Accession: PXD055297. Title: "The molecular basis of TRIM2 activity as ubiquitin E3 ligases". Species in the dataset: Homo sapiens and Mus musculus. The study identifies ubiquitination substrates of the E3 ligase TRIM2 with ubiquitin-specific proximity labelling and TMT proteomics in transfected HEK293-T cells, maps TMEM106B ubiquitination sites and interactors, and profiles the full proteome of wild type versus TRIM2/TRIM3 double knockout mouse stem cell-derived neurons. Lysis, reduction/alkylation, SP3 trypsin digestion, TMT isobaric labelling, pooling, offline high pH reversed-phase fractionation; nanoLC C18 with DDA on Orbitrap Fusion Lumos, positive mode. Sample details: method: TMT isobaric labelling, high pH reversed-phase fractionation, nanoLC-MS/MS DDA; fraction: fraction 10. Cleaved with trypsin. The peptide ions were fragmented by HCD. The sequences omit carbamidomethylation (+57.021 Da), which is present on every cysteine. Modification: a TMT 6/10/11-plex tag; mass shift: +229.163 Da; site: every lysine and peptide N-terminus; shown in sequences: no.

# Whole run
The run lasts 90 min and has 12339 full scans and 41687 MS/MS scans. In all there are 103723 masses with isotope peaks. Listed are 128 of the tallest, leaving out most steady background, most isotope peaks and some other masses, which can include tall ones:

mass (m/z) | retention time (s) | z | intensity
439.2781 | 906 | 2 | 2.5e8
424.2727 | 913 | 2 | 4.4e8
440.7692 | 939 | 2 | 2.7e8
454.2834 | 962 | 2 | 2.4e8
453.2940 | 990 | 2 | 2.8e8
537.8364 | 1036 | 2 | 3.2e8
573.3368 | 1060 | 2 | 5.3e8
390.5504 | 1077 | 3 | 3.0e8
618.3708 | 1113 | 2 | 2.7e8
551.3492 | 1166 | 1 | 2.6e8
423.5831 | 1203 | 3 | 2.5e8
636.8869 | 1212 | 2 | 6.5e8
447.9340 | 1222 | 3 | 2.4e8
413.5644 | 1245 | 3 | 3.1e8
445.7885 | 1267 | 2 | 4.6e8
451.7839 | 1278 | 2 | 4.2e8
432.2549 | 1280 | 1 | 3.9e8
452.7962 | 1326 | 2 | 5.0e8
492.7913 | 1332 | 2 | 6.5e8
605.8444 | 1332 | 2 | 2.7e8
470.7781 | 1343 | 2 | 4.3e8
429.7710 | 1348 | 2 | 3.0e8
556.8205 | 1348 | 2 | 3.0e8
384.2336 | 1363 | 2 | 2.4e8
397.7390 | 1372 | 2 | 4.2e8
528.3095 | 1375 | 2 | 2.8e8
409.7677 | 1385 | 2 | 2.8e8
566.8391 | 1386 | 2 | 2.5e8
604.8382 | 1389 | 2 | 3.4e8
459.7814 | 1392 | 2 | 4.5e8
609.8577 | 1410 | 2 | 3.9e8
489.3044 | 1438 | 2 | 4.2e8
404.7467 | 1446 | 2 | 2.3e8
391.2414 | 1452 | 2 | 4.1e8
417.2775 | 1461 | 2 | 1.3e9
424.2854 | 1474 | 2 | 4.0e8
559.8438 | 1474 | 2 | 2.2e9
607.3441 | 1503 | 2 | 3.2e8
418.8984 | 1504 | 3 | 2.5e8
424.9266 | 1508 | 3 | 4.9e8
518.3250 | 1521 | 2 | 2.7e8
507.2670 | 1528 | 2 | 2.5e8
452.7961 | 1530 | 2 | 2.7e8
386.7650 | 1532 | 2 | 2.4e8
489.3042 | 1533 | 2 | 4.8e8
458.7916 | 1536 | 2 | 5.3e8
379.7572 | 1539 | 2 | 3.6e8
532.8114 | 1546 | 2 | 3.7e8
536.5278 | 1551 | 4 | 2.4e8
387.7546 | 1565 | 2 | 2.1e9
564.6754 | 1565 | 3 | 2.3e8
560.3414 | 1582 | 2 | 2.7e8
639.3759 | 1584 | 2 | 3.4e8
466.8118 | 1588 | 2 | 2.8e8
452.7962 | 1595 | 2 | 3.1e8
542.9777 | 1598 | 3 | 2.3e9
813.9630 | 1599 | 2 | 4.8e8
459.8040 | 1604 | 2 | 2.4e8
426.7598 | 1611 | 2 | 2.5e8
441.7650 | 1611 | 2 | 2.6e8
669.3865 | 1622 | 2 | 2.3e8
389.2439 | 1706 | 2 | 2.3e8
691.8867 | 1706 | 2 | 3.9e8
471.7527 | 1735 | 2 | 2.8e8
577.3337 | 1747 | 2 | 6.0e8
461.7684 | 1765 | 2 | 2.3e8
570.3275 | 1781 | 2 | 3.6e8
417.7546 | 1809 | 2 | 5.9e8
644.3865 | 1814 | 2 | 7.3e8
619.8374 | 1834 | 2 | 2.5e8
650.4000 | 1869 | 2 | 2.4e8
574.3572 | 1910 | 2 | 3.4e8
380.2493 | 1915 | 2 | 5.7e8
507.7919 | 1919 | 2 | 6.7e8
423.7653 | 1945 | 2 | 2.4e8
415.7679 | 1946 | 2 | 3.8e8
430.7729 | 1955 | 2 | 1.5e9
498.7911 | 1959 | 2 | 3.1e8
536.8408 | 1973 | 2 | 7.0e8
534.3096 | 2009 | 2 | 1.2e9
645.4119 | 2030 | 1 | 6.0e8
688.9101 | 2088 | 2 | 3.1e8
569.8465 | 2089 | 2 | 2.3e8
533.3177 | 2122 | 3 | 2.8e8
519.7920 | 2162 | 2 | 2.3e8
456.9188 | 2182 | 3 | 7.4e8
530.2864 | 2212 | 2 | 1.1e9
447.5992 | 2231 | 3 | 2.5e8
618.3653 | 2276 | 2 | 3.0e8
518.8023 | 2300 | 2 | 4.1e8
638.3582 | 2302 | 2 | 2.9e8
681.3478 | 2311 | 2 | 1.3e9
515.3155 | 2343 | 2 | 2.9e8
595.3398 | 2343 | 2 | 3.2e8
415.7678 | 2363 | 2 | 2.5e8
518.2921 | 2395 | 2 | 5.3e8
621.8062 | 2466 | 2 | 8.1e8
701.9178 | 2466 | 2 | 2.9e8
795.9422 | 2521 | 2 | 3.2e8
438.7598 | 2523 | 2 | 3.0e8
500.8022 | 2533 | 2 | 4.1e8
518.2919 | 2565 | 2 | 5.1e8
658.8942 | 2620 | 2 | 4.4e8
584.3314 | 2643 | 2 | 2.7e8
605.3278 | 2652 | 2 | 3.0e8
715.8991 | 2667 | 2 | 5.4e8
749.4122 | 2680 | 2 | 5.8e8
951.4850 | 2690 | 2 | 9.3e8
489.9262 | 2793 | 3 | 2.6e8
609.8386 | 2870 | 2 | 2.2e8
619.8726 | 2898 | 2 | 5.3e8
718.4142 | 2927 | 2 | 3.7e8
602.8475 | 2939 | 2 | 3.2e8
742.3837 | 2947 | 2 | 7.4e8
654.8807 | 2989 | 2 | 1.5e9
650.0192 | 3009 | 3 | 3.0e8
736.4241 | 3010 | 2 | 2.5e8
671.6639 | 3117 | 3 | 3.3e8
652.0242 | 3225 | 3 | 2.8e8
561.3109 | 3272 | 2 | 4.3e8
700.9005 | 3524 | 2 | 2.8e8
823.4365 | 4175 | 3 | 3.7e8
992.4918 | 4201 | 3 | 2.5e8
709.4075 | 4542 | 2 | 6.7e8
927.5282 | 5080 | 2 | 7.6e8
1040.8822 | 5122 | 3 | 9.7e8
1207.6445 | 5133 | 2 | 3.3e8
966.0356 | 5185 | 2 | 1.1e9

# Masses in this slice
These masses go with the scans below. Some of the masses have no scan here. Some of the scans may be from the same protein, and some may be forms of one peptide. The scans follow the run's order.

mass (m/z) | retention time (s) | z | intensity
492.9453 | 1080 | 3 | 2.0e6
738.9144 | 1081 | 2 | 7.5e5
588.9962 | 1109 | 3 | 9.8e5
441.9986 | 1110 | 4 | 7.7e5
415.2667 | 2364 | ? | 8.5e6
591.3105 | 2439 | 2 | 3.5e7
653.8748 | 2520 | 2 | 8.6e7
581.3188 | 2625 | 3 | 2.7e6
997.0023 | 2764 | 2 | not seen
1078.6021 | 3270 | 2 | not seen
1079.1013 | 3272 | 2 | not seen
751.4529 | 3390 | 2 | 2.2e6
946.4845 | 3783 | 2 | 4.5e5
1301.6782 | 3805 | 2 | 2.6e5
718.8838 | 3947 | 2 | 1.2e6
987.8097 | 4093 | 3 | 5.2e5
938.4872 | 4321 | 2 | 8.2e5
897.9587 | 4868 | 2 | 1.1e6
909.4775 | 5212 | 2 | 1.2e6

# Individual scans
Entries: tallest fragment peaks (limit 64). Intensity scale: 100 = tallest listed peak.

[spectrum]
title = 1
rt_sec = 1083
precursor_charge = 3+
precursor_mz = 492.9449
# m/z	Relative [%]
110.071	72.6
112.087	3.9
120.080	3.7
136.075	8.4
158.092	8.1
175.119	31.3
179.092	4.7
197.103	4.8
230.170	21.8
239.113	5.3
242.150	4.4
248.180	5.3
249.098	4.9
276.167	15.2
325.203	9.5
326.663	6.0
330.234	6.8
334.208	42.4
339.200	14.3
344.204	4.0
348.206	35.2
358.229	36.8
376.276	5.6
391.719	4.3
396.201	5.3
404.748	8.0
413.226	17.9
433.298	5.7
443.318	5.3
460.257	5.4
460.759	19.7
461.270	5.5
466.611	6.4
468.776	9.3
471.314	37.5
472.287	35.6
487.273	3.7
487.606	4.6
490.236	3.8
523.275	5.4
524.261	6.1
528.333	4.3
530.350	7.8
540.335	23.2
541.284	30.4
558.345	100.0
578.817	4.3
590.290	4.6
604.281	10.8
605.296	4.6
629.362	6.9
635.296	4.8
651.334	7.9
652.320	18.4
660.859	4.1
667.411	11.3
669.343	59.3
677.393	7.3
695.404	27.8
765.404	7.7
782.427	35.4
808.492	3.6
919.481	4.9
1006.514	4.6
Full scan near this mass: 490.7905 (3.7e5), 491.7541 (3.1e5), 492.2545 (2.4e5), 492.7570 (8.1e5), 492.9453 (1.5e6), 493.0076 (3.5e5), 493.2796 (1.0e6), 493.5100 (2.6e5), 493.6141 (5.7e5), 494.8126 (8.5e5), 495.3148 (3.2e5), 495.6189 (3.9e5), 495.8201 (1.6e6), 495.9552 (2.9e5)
Interpreted peaks: 110.071 is imm. H | 112.087 is imm. R-NH3 | 158.092 is y1-NH3 | 175.119 is y1 | 230.170 is cleaved tag | 239.113 is int HT | 242.150 is int LQ | 276.167 is y2 | 326.663 is y5-NH3++ | 330.234 is a1 | 339.200 is b4-H2O++ | 348.206 is b4++ | 358.229 is b1 | 391.719 is y6++ | 396.201 is y3-NH3 | 404.748 is b5++ | 413.226 is y3 | 443.318 is a2 | 468.776 is b6++ | 471.314 is b2 | 487.273 is precursor-NH3+++ | 487.606 is precursor-NH3+++ iso1 | 523.275 is y4-H2O | 524.261 is y4-NH3 | 530.350 is a3 | 540.335 is b3-H2O | 541.284 is y4 | 558.345 is b3 | 651.334 is y5-H2O | 652.320 is y5-NH3 | 667.411 is a4 | 669.343 is y5 | 677.393 is b4-H2O | 695.404 is b4 | 765.404 is y6-NH3 | 782.427 is y6 | 808.492 is b5 | 919.481 is y7 | 1006.514 is y8
Interpretation: QLSHLQQHTR (confidence 99%)

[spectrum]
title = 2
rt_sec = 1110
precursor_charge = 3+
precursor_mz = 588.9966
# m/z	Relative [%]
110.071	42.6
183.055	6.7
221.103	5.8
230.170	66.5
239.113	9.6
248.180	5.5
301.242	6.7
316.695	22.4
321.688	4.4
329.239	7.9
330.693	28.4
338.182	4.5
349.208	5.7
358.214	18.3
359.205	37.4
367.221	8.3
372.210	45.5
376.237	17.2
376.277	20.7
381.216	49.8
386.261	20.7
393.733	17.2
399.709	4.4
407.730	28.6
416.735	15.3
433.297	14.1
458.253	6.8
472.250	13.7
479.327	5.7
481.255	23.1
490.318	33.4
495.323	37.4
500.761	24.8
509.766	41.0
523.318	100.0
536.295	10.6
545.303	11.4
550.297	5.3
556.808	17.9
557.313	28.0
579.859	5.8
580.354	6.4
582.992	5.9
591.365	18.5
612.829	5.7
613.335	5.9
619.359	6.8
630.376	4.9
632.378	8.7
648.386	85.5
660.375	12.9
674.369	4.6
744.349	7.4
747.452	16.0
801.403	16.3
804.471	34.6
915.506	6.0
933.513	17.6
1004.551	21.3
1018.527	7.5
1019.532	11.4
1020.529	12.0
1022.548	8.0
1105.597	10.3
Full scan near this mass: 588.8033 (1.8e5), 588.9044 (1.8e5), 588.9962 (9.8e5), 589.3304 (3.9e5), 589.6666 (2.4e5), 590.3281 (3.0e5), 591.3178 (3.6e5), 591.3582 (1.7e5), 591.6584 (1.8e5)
Interpreted peaks: 110.071 is imm. H | 221.103 is int HT-H2O | 230.170 is cleaved tag | 239.113 is int HT | 301.242 is a1 | 321.688 is b4-H2O++ | 329.239 is b1 | 330.693 is b4++ | 372.210 is b5-H2O++ | 376.277 is y1 | 381.216 is b5++ | 386.261 is b2 | 393.733 is y6-H2O++ | 407.730 is b6-H2O++ | 416.735 is b6++ | 458.253 is y7-H2O++ | 472.250 is b7-H2O++ | 481.255 is b7++ | 490.318 is y2 | 495.323 is a3 | 500.761 is b8-H2O++ | 509.766 is b8++ | 523.318 is b3 | 550.297 is b9-H2O++ | 582.992 is precursor-H2O+++ | 591.365 is y3 | 612.829 is y10-H2O++ | 613.335 is y10-H2O++ iso1 | 630.376 is y4-H2O | 632.378 is a4 | 648.386 is y4 | 660.375 is b4 | 747.452 is y5 | 804.471 is y6 | 915.506 is y7-H2O | 933.513 is y7 | 1004.551 is y8 | 1018.527 is b8 | 1105.597 is y9
Interpretation: VGHHTAEGVGTNK (confidence 99%)

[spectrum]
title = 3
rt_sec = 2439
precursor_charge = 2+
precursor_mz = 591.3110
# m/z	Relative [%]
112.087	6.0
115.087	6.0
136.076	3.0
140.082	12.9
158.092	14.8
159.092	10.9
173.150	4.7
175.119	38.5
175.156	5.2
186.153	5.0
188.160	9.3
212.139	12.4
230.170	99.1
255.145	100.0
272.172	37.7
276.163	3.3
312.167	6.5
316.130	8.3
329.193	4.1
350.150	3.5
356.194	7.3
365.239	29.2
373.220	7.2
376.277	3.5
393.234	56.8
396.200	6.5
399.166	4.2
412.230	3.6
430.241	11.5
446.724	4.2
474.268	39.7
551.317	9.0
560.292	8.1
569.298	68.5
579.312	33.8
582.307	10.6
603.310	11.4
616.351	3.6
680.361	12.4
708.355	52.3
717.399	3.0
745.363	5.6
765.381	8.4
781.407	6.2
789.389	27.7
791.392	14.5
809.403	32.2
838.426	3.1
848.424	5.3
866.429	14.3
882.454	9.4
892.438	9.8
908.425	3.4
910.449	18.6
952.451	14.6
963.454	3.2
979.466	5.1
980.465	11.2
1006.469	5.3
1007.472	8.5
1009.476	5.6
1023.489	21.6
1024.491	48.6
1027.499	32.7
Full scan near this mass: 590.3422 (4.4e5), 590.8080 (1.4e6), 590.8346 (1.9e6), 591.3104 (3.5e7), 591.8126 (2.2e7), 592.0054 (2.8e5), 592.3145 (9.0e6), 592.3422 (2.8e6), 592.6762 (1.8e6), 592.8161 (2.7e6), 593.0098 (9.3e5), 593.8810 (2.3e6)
Interpreted peaks: 112.087 is imm. R-NH3 | 136.076 is imm. Y | 158.092 is y1-NH3 | 159.092 is imm. W | 175.119 is y1 | 230.170 is cleaved tag | 255.145 is y2-NH3 | 272.172 is y2 | 316.130 is int WE | 356.194 is y3-NH3 | 365.239 is a1 | 373.220 is y3 | 393.234 is b1 | 474.268 is y4 | 551.317 is a2 | 579.312 is b2 | 582.307 is precursor-H2O++ | 603.310 is y5 | 680.361 is a3 | 708.355 is b3 | 781.407 is a4 | 789.389 is y6 | 791.392 is b4-H2O | 809.403 is b4 | 882.454 is a5 | 892.438 is b5-H2O | 910.449 is b5
Interpretation: YWETTPR (confidence 99%)

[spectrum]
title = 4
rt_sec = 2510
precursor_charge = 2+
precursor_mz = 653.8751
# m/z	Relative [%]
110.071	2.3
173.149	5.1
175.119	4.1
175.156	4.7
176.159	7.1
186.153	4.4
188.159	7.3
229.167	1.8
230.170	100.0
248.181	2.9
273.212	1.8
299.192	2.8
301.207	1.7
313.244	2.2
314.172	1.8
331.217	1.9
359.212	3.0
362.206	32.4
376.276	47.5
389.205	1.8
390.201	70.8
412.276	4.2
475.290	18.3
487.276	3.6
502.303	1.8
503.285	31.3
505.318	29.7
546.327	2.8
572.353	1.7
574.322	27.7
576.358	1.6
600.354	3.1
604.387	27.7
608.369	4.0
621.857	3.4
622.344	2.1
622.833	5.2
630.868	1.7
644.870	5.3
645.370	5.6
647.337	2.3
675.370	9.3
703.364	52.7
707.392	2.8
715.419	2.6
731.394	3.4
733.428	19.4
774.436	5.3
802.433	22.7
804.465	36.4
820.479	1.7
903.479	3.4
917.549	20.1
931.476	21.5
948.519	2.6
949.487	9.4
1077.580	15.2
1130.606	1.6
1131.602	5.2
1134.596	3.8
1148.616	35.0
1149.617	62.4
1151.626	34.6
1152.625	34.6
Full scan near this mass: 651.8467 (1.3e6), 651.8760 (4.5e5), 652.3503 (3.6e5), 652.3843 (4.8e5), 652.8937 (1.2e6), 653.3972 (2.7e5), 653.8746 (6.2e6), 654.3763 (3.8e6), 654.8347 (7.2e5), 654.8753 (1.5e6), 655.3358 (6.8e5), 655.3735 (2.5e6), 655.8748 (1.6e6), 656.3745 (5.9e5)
Interpreted peaks: 230.170 is cleaved tag | 331.217 is a1 | 359.212 is b1 | 376.276 is y1 | 487.276 is b2 | 505.318 is y2 | 572.353 is a3 | 576.358 is y3 | 600.354 is b3 | 644.870 is precursor-H2O++ | 645.370 is precursor-NH3++ | 707.392 is y4 | 731.394 is b4 | 774.436 is a5 | 802.433 is b5 | 820.479 is y5 | 903.479 is a6 | 931.476 is b6
Interpretation: EQLMAEK (confidence 70%); or another sequence or form (confidence 30%)

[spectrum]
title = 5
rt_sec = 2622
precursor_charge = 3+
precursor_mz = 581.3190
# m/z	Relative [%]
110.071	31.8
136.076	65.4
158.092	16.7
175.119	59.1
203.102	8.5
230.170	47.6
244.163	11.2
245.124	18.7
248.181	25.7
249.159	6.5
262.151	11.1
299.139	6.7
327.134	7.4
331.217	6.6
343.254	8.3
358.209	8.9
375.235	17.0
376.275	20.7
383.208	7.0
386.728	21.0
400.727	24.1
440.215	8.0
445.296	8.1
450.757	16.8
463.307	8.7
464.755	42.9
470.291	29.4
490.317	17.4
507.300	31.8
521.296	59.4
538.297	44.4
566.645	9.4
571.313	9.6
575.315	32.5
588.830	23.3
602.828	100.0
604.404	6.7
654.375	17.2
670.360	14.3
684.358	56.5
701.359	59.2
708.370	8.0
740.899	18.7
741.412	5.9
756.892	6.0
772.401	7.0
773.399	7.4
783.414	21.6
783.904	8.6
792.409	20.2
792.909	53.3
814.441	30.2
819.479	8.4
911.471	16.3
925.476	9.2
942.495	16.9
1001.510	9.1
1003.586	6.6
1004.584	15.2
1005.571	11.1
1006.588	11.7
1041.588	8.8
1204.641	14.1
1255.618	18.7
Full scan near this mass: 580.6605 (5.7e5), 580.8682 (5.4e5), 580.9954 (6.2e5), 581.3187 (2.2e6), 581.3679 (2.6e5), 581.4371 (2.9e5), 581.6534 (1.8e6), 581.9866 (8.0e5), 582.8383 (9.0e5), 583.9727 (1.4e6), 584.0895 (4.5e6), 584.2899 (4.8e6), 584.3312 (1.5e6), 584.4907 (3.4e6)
Interpreted peaks: 136.076 is imm. Y | 158.092 is y1-NH3 | 175.119 is y1 | 230.170 is cleaved tag | 244.163 is b2++ | 245.124 is y2-NH3 | 262.151 is y2 | 299.139 is int YY-CO | 327.134 is int YY | 331.217 is b1 | 358.209 is y3-NH3 | 375.235 is y3 | 400.727 is b5++ | 440.215 is int LYY | 464.755 is b6++ | 470.291 is b2-NH3 | 521.296 is b7++ | 538.297 is y4 | 575.315 is precursor-H2O+++ | 602.828 is b8++ | 654.375 is b4-NH3 | 684.358 is b9++ | 701.359 is y5 | 740.899 is b10++ | 783.414 is b5-NH3 | 814.441 is y6 | 911.471 is b6-NH3 | 925.476 is y7-NH3 | 942.495 is y7 | 1041.588 is b7 | 1204.641 is b8 | 1255.618 is y10
Interpretation: TRPSEQLYYLSR (confidence 99%)

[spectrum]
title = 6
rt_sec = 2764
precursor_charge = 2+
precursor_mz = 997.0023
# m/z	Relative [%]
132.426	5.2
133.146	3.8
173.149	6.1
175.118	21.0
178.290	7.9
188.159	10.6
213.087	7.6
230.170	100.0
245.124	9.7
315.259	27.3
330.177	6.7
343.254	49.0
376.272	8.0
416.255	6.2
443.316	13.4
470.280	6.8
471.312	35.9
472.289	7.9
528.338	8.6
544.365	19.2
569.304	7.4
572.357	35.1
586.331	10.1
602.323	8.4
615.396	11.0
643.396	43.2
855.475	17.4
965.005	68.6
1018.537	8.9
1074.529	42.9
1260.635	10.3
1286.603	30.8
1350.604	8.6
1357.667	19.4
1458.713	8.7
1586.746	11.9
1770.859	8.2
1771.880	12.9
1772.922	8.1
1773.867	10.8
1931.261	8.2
Interpreted peaks: 175.118 is y1 | 213.087 is int PD | 230.170 is cleaved tag | 245.124 is y2-NH3 | 315.259 is a1 | 343.254 is b1 | 443.316 is a2 | 471.312 is b2 | 472.289 is y4 | 544.365 is a3 | 569.304 is y5-NH3 | 572.357 is b3 | 586.331 is y5 | 643.396 is b4 | 855.475 is b6 | 965.005 is precursor-CH4SO++ | 1018.537 is b7 | 1074.529 is y10-CH4SO | 1260.635 is b10 | 1286.603 is y12-CH4SO | 1350.604 is y12 | 1586.746 is y15-CH4SO
Interpretation: LQTAPDYGQGM(ox)NPISR (confidence 99%)

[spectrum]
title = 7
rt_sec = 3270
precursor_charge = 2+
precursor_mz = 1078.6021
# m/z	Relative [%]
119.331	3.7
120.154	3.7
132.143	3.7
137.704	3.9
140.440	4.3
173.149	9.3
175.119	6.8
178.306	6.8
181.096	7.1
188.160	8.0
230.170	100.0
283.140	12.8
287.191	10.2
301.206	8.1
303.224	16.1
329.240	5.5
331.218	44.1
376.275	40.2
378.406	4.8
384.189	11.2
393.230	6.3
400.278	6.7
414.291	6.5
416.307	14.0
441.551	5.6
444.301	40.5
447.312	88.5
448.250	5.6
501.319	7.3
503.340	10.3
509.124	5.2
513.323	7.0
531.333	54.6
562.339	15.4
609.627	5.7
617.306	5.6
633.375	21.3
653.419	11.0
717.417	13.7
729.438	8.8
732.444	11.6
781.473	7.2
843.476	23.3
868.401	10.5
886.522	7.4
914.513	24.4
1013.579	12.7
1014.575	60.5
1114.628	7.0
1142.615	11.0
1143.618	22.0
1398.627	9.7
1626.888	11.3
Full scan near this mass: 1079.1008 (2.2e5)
Interpreted peaks: 230.170 is cleaved tag | 283.140 is int PGQ | 303.224 is a1 | 331.218 is b1 | 376.275 is y1 | 384.189 is int PTNA | 416.307 is a2 | 444.301 is b2 | 447.312 is y2 | 503.340 is a3 | 513.323 is b3-H2O | 531.333 is b3 | 562.339 is y3 | 633.375 is y4 | 729.438 is b5 | 732.444 is y5 | 843.476 is b6 | 886.522 is a7 | 914.513 is b7 | 1013.579 is b8 | 1014.575 is y8 | 1114.628 is a9 | 1142.615 is b9 | 1143.618 is y9
Interpretation: TLSPTNAVEPGQVADAK (confidence 99%)

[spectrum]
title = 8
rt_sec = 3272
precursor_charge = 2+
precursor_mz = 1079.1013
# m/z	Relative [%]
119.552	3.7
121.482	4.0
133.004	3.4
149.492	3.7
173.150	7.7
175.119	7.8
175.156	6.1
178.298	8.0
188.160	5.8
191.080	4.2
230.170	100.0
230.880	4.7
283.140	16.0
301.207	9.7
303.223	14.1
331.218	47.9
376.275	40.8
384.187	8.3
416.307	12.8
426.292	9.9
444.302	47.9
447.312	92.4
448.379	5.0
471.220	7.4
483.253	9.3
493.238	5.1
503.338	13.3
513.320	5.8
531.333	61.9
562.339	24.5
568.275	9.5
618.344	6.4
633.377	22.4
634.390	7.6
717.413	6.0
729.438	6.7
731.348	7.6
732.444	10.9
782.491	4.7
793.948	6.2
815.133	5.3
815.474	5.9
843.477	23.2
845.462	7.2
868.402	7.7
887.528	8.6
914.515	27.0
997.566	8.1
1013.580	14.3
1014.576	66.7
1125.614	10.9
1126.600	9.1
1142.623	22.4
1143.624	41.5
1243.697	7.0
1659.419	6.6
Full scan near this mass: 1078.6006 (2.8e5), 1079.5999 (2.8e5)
Interpreted peaks: 230.170 is cleaved tag | 283.140 is int PGQ | 303.223 is a1 | 331.218 is b1 | 376.275 is y1 | 384.187 is int PTNA | 416.307 is a2 | 426.292 is b2-H2O | 444.302 is b2 | 447.312 is y2 | 483.253 is int PTNAV | 503.338 is a3 | 513.320 is b3-H2O | 531.333 is b3 | 562.339 is y3 | 568.275 is int PGQVAD | 633.377 is y4 | 729.438 is b5 | 732.444 is y5 | 843.477 is b6 | 914.515 is b7 | 1013.580 is b8 | 1014.576 is y8 | 1126.600 is y9-NH3 | 1142.623 is b9 | 1143.624 is y9
Interpretation: TLSPTNAVEPGQVADAK at M+1 (confidence 99%)

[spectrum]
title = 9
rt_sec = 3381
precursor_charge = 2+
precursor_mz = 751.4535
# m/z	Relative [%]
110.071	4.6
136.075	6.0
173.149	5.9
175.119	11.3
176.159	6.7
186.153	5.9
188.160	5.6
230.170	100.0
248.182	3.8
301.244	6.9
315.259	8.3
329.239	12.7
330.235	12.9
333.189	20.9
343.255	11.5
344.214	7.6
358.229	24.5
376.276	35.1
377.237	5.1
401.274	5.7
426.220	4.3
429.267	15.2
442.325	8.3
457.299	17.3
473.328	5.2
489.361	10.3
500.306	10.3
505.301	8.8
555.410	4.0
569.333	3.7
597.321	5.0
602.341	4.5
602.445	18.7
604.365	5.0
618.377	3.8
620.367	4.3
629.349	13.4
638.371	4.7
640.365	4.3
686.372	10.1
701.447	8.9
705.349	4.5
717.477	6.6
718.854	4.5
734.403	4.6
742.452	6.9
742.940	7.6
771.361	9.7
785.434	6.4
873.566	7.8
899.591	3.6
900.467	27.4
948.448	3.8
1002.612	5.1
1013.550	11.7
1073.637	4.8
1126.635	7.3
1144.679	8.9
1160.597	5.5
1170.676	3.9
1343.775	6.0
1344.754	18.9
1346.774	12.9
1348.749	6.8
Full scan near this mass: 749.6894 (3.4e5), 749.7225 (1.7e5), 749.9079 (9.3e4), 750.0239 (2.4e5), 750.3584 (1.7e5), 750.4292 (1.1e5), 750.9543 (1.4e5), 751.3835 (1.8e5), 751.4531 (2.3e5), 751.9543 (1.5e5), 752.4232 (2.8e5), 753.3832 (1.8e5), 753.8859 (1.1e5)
Interpreted peaks: 230.170 is cleaved tag | 330.235 is a1 | 358.229 is b1 | 376.276 is y1 | 401.274 is a2 | 429.267 is b2 | 489.361 is y2 | 500.306 is b3 | 602.445 is y3 | 629.349 is b4 | 686.372 is b5 | 717.477 is y4 | 742.452 is precursor-H2O++ | 742.940 is precursor-NH3++ | 785.434 is b6 | 873.566 is y6 | 900.467 is b7 | 1002.612 is y7 | 1013.550 is b8 | 1073.637 is y8 | 1126.635 is b9 | 1144.679 is y9
Interpretation: QAAEGVDLIK (confidence 99%)

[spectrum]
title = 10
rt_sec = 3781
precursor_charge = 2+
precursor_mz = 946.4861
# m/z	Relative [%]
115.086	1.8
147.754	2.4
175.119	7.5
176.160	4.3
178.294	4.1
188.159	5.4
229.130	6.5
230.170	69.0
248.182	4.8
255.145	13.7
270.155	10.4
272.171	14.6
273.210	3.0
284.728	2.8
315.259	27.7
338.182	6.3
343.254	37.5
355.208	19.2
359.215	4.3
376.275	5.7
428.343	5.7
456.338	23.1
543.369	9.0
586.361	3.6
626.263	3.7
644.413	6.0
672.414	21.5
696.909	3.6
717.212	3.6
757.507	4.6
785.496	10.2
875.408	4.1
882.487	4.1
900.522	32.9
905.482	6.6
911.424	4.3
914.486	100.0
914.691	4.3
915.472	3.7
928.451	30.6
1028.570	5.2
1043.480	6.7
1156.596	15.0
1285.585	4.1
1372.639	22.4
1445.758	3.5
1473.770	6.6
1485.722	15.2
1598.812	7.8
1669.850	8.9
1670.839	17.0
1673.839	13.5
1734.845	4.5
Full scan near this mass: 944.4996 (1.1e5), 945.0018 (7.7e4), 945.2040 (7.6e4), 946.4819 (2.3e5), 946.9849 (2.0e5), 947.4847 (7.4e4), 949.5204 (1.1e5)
Interpreted peaks: 175.119 is y1 | 230.170 is cleaved tag | 255.145 is y2-NH3 | 272.171 is y2 | 315.259 is a1 | 343.254 is b1 | 355.208 is y3-CH4SO | 428.343 is a2 | 456.338 is b2 | 543.369 is b3 | 644.413 is a4 | 672.414 is b4 | 785.496 is b5 | 900.522 is b6 | 914.486 is precursor-CH4SO++ | 928.451 is y8-CH4SO | 1043.480 is y9-CH4SO | 1372.639 is y12-CH4SO | 1445.758 is a11 | 1473.770 is b11 | 1485.722 is y13-CH4SO
Interpretation: LLSELDQQSTEM(ox)PR (confidence 99%)

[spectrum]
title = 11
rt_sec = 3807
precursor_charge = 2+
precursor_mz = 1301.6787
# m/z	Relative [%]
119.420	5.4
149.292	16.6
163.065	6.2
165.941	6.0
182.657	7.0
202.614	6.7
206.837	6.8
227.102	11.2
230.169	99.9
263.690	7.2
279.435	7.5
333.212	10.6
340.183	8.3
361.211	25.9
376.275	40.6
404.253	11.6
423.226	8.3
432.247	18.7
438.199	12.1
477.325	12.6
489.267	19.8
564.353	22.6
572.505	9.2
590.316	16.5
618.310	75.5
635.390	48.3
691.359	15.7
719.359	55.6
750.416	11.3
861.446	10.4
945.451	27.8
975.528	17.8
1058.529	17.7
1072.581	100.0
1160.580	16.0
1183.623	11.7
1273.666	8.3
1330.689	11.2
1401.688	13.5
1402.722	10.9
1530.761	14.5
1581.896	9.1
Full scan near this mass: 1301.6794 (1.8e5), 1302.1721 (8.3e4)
Interpreted peaks: 227.102 is int PE | 230.169 is cleaved tag | 333.212 is a1 | 340.183 is int PEL | 361.211 is b1 | 376.275 is y1 | 404.253 is a2 | 432.247 is b2 | 438.199 is int PPQD | 477.325 is y2 | 489.267 is b3 | 564.353 is y3 | 590.316 is a4 | 618.310 is b4 | 635.390 is y4 | 691.359 is a5 | 719.359 is b5 | 750.416 is y5 | 861.446 is y6-NH3 | 945.451 is b7 | 975.528 is y7 | 1058.529 is b8 | 1072.581 is y8 | 1183.623 is y9-NH3
Interpretation: MAGETPELTLEQPPQDASTK at M+1 (confidence 98%)

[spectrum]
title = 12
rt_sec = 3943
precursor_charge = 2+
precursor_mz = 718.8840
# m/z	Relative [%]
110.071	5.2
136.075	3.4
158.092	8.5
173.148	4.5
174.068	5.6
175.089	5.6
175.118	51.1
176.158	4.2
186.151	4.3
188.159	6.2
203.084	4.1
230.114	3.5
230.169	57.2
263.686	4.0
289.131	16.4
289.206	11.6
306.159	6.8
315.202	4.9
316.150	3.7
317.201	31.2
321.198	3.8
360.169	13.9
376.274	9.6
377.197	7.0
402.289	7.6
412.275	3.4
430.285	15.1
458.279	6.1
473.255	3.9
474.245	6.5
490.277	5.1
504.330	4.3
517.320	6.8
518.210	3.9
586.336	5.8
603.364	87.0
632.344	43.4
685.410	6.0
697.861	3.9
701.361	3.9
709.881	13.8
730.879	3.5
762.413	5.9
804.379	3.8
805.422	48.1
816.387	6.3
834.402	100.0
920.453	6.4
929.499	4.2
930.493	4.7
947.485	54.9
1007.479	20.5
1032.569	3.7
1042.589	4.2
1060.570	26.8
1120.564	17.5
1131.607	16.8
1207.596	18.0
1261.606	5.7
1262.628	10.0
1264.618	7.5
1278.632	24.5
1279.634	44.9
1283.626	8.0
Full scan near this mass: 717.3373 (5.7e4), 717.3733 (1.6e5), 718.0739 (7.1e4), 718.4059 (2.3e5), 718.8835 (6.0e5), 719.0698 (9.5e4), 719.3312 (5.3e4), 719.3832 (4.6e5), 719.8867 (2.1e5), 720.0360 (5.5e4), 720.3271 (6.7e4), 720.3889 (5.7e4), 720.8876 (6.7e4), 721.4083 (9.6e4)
Interpreted peaks: 158.092 is y1-NH3 | 175.089 is int AM-CO | 175.118 is y1 | 203.084 is int AM | 230.169 is cleaved tag | 289.131 is y2-NH3 | 289.206 is a1 | 306.159 is y2 | 316.150 is int LSD | 317.201 is b1 | 360.169 is y3-NH3 | 377.197 is y3 | 402.289 is a2 | 412.275 is b2-H2O | 430.285 is b2 | 473.255 is y4-NH3 | 490.277 is y4 | 517.320 is b3 | 586.336 is y5-NH3 | 603.364 is y5 | 632.344 is b4 | 701.361 is b5-H2O | 709.881 is precursor-H2O++ | 805.422 is y7 | 816.387 is b6-H2O | 834.402 is b6 | 920.453 is y8 | 947.485 is b7 | 1007.479 is y9 | 1032.569 is a8 | 1060.570 is b8 | 1120.564 is y10 | 1131.607 is b9
Interpretation: SLSDSDLLAMR (confidence 99%)

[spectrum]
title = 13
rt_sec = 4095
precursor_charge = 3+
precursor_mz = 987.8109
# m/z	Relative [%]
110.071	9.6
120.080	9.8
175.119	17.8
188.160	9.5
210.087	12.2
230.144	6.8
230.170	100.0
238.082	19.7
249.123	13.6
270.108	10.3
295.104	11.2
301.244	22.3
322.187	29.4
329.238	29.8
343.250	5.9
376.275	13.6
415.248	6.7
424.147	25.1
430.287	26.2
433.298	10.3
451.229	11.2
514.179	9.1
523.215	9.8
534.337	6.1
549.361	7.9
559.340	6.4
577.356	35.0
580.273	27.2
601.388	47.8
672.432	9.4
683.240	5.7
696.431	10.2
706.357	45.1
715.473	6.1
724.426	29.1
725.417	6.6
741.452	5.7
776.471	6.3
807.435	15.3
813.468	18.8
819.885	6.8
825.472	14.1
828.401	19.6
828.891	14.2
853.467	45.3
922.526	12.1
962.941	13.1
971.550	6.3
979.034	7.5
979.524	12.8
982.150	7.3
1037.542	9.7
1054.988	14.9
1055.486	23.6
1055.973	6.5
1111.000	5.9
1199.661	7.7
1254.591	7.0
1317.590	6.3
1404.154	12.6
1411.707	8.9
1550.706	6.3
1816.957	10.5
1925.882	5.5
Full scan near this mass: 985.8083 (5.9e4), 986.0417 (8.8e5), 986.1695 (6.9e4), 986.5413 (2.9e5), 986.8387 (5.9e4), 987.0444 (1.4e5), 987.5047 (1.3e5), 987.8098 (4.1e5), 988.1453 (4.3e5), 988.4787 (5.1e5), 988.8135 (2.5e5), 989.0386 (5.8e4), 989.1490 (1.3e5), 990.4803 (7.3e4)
Interpreted peaks: 120.080 is imm. F | 175.119 is y1 | 230.170 is cleaved tag | 249.123 is int TF | 270.108 is int PGD | 301.244 is a1 | 322.187 is y2 | 329.238 is b1 | 430.287 is b2 | 451.229 is y3 | 514.179 is int PGDEN(deam) | 549.361 is a3 | 559.340 is b3-H2O | 577.356 is b3 | 580.273 is y4 | 696.431 is a4 | 706.357 is y10++ | 724.426 is b4 | 819.885 is y12-NH3++ | 825.472 is a5 | 828.401 is y12++ | 853.467 is b5 | 962.941 is y15++ | 982.150 is precursor-NH3+++ | 1037.542 is b7 | 1054.988 is y17++ | 1055.486 is y17++ iso1 | 1111.000 is y18-NH3++ | 1411.707 is y10 | 1550.706 is b12
Interpretation: VTFFEPSPGDEN(deam)GTSNKDEEFR (confidence 98%)

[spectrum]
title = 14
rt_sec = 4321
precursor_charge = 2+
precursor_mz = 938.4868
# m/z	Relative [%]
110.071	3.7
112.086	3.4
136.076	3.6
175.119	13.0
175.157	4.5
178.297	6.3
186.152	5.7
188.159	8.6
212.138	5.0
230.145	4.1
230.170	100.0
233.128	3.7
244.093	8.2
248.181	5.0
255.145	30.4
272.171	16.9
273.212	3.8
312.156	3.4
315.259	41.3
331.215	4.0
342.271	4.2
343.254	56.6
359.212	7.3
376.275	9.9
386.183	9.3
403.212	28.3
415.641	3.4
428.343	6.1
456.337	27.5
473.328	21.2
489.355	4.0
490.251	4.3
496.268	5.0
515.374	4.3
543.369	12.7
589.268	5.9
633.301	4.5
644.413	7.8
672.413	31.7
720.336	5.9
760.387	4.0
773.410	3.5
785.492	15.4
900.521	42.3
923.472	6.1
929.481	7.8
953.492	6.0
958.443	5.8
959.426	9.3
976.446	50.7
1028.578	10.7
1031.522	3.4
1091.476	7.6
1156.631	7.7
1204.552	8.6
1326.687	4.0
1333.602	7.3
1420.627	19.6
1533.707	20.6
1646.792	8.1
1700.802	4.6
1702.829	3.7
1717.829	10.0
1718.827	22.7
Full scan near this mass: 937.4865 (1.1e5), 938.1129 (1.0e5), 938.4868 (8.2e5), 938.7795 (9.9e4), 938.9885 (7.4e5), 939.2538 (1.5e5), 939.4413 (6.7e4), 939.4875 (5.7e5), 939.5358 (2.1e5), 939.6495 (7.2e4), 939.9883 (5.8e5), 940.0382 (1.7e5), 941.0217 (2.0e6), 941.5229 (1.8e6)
Compared with scan 10, this peptide measures about 16.00 Da lighter. Shared peaks include scan 10's b1, b2, b3, b4, b5, b6, y1 and y2.
Interpreted peaks: 112.086 is imm. R-NH3 | 175.119 is y1 | 230.170 is cleaved tag | 244.093 is int DQ | 255.145 is y2-NH3 | 272.171 is y2 | 315.259 is a1 | 343.254 is b1 | 386.183 is y3-NH3 | 403.212 is y3 | 428.343 is a2 | 456.337 is b2 | 515.374 is a3 | 543.369 is b3 | 633.301 is y5 | 644.413 is a4 | 672.413 is b4 | 720.336 is y6 | 785.492 is b5 | 900.521 is b6 | 929.481 is precursor-H2O++ | 958.443 is y8-H2O | 959.426 is y8-NH3 | 976.446 is y8 | 1028.578 is b7 | 1091.476 is y9 | 1156.631 is b8 | 1204.552 is y10 | 1333.602 is y11 | 1420.627 is y12 | 1533.707 is y13
Interpretation: LLSELDQQSTEMPR (confidence 99%)

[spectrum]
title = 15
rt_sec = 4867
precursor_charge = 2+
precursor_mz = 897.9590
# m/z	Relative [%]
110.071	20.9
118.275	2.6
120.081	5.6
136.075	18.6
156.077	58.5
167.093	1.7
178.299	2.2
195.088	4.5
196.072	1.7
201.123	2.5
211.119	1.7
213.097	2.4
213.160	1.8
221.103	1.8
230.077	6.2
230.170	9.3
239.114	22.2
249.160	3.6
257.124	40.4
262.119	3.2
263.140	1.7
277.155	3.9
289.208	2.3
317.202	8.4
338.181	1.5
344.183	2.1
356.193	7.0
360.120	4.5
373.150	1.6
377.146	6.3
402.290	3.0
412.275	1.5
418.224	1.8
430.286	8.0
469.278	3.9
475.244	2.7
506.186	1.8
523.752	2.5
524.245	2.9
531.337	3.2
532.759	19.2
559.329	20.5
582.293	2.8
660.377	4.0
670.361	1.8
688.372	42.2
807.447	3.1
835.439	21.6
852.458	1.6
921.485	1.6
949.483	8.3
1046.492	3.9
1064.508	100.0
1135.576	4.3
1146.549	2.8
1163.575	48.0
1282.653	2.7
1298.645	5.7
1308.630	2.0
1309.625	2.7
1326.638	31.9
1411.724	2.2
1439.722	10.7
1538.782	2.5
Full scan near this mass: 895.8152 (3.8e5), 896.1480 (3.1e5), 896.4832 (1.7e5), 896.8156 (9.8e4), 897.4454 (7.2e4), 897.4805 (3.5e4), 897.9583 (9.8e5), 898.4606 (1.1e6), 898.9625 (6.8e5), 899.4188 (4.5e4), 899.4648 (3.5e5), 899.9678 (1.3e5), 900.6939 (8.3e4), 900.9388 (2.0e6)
Interpreted peaks: 110.071 is imm. H | 120.081 is imm. F | 136.075 is imm. Y | 156.077 is y1 | 201.123 is int VT | 213.160 is int LV | 230.077 is int ND | 230.170 is cleaved tag | 239.114 is y2-H2O | 249.160 is int YL-CO | 257.124 is y2 | 262.119 is int FN | 263.140 is int VY | 277.155 is int YL | 289.208 is a1 | 317.202 is b1 | 338.181 is y3-H2O | 356.193 is y3 | 377.146 is int FND | 402.290 is a2 | 412.275 is b2-H2O | 430.286 is b2 | 469.278 is y4 | 506.186 is int EFND | 531.337 is a3 | 559.329 is b3 | 660.377 is a4 | 670.361 is b4-H2O | 688.372 is b4 | 807.447 is a5 | 835.439 is b5 | 921.485 is a6 | 949.483 is b6 | 1046.492 is b7-H2O | 1064.508 is b7 | 1135.576 is a8 | 1146.549 is b8-NH3 | 1163.575 is b8 | 1298.645 is a9 | 1308.630 is b9-H2O | 1309.625 is b9-NH3 | 1326.638 is b9 | 1411.724 is a10 | 1439.722 is b10 | 1538.782 is b11
Interpretation: SLEEFNDVYLVTH (confidence 99%)

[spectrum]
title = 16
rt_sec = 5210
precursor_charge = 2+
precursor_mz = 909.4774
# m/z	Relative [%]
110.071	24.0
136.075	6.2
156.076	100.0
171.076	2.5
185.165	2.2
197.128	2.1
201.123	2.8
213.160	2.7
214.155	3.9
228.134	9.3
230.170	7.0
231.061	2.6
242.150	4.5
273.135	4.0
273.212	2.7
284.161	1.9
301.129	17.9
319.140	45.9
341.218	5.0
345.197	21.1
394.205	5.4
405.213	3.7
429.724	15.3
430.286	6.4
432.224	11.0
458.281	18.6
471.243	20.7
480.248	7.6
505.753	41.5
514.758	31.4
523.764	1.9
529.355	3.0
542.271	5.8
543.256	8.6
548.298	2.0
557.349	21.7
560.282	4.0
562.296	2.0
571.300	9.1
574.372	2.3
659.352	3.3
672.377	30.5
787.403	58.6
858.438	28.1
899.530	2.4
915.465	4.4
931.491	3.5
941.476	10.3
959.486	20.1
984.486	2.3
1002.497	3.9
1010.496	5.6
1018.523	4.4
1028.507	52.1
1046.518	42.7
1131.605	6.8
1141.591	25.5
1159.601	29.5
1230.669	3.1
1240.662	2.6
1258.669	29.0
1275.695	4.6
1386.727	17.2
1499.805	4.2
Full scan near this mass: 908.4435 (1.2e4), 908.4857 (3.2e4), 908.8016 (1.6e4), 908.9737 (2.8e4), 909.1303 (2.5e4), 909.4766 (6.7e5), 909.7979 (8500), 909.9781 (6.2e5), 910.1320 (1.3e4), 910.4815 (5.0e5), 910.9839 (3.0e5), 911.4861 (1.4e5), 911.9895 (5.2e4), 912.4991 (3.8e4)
Interpreted peaks: 110.071 is imm. H | 136.075 is imm. Y | 156.076 is y1 | 185.165 is int LV-CO | 201.123 is int SL | 213.160 is int LV | 214.155 is int QL-CO | 228.134 is int VQ | 230.170 is cleaved tag | 231.061 is int DD | 242.150 is int QL | 301.129 is y2-H2O | 319.140 is y2 | 341.218 is int LVQ | 345.197 is b1 | 405.213 is int QLY | 430.286 is a2 | 432.224 is y3 | 458.281 is b2 | 529.355 is a3 | 542.271 is y4-H2O | 543.256 is y4-NH3 | 557.349 is b3 | 560.282 is y4 | 659.352 is y5 | 672.377 is b4 | 787.403 is b5 | 858.438 is b6 | 931.491 is a7 | 941.476 is b7-H2O | 959.486 is b7 | 1018.523 is a8 | 1028.507 is b8-H2O | 1046.518 is b8 | 1131.605 is a9 | 1141.591 is b9-H2O | 1159.601 is b9 | 1230.669 is a10 | 1240.662 is b10-H2O | 1258.669 is b10 | 1386.727 is b11 | 1499.805 is b12
Interpretation: DLVDDATSLVQLYH (confidence 99%)

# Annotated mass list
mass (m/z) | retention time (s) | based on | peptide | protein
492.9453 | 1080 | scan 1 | QLSHLQQHTR | ZNF362 (or a close relative)
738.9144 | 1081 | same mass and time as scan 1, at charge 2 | QLSHLQQHTR | ZNF362 (or a close relative)
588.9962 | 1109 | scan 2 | VGHHTAEGVGTNK | Stau1
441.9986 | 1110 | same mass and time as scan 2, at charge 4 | VGHHTAEGVGTNK | Stau1
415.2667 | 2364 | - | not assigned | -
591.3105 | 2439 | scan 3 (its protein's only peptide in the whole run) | YWETTPR | Nrm (rests on one peptide)
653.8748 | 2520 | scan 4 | EQLMAEK (uncertain) | ZNF362, if the peptide is right
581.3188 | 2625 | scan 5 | TRPSEQLYYLSR | Stau1
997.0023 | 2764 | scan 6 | LQTAPDYGQGM(ox)NPISR | a variant or close relative of Stau1
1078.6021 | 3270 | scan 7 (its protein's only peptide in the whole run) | TLSPTNAVEPGQVADAK | Emilin2 (rests on one peptide)
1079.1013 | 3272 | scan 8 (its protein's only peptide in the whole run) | TLSPTNAVEPGQVADAK at M+1 | Emilin2 (rests on one peptide)
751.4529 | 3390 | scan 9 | QAAEGVDLIK | Mrps22
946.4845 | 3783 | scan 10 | LLSELDQQSTEM(ox)PR | Stau1
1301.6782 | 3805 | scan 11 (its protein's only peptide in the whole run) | MAGETPELTLEQPPQDASTK at M+1 | Bax (rests on one peptide)
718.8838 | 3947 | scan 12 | SLSDSDLLAMR | Extl3
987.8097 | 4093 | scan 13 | VTFFEPSPGDEN(deam)GTSNKDEEFR | Stau1
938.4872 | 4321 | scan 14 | LLSELDQQSTEMPR | Stau1
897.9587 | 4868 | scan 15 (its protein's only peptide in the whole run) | SLEEFNDVYLVTH | Mapk14 (or a close relative) (rests on one peptide)
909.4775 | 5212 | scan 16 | DLVDDATSLVQLYH | Mrps22

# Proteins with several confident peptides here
- Scans 2, 5, 6, 10, 13 and 14: 5 peptides of Double-stranded RNA-binding protein Staufen homolog 1 (Stau1, Q9Z108) or of its close relatives.
- Scans 9 and 16: 2 peptides of Small ribosomal subunit protein mS22 (Mrps22, Q9CXW2). These scans cover residues 291-304 and 319-328 of its 359 residues.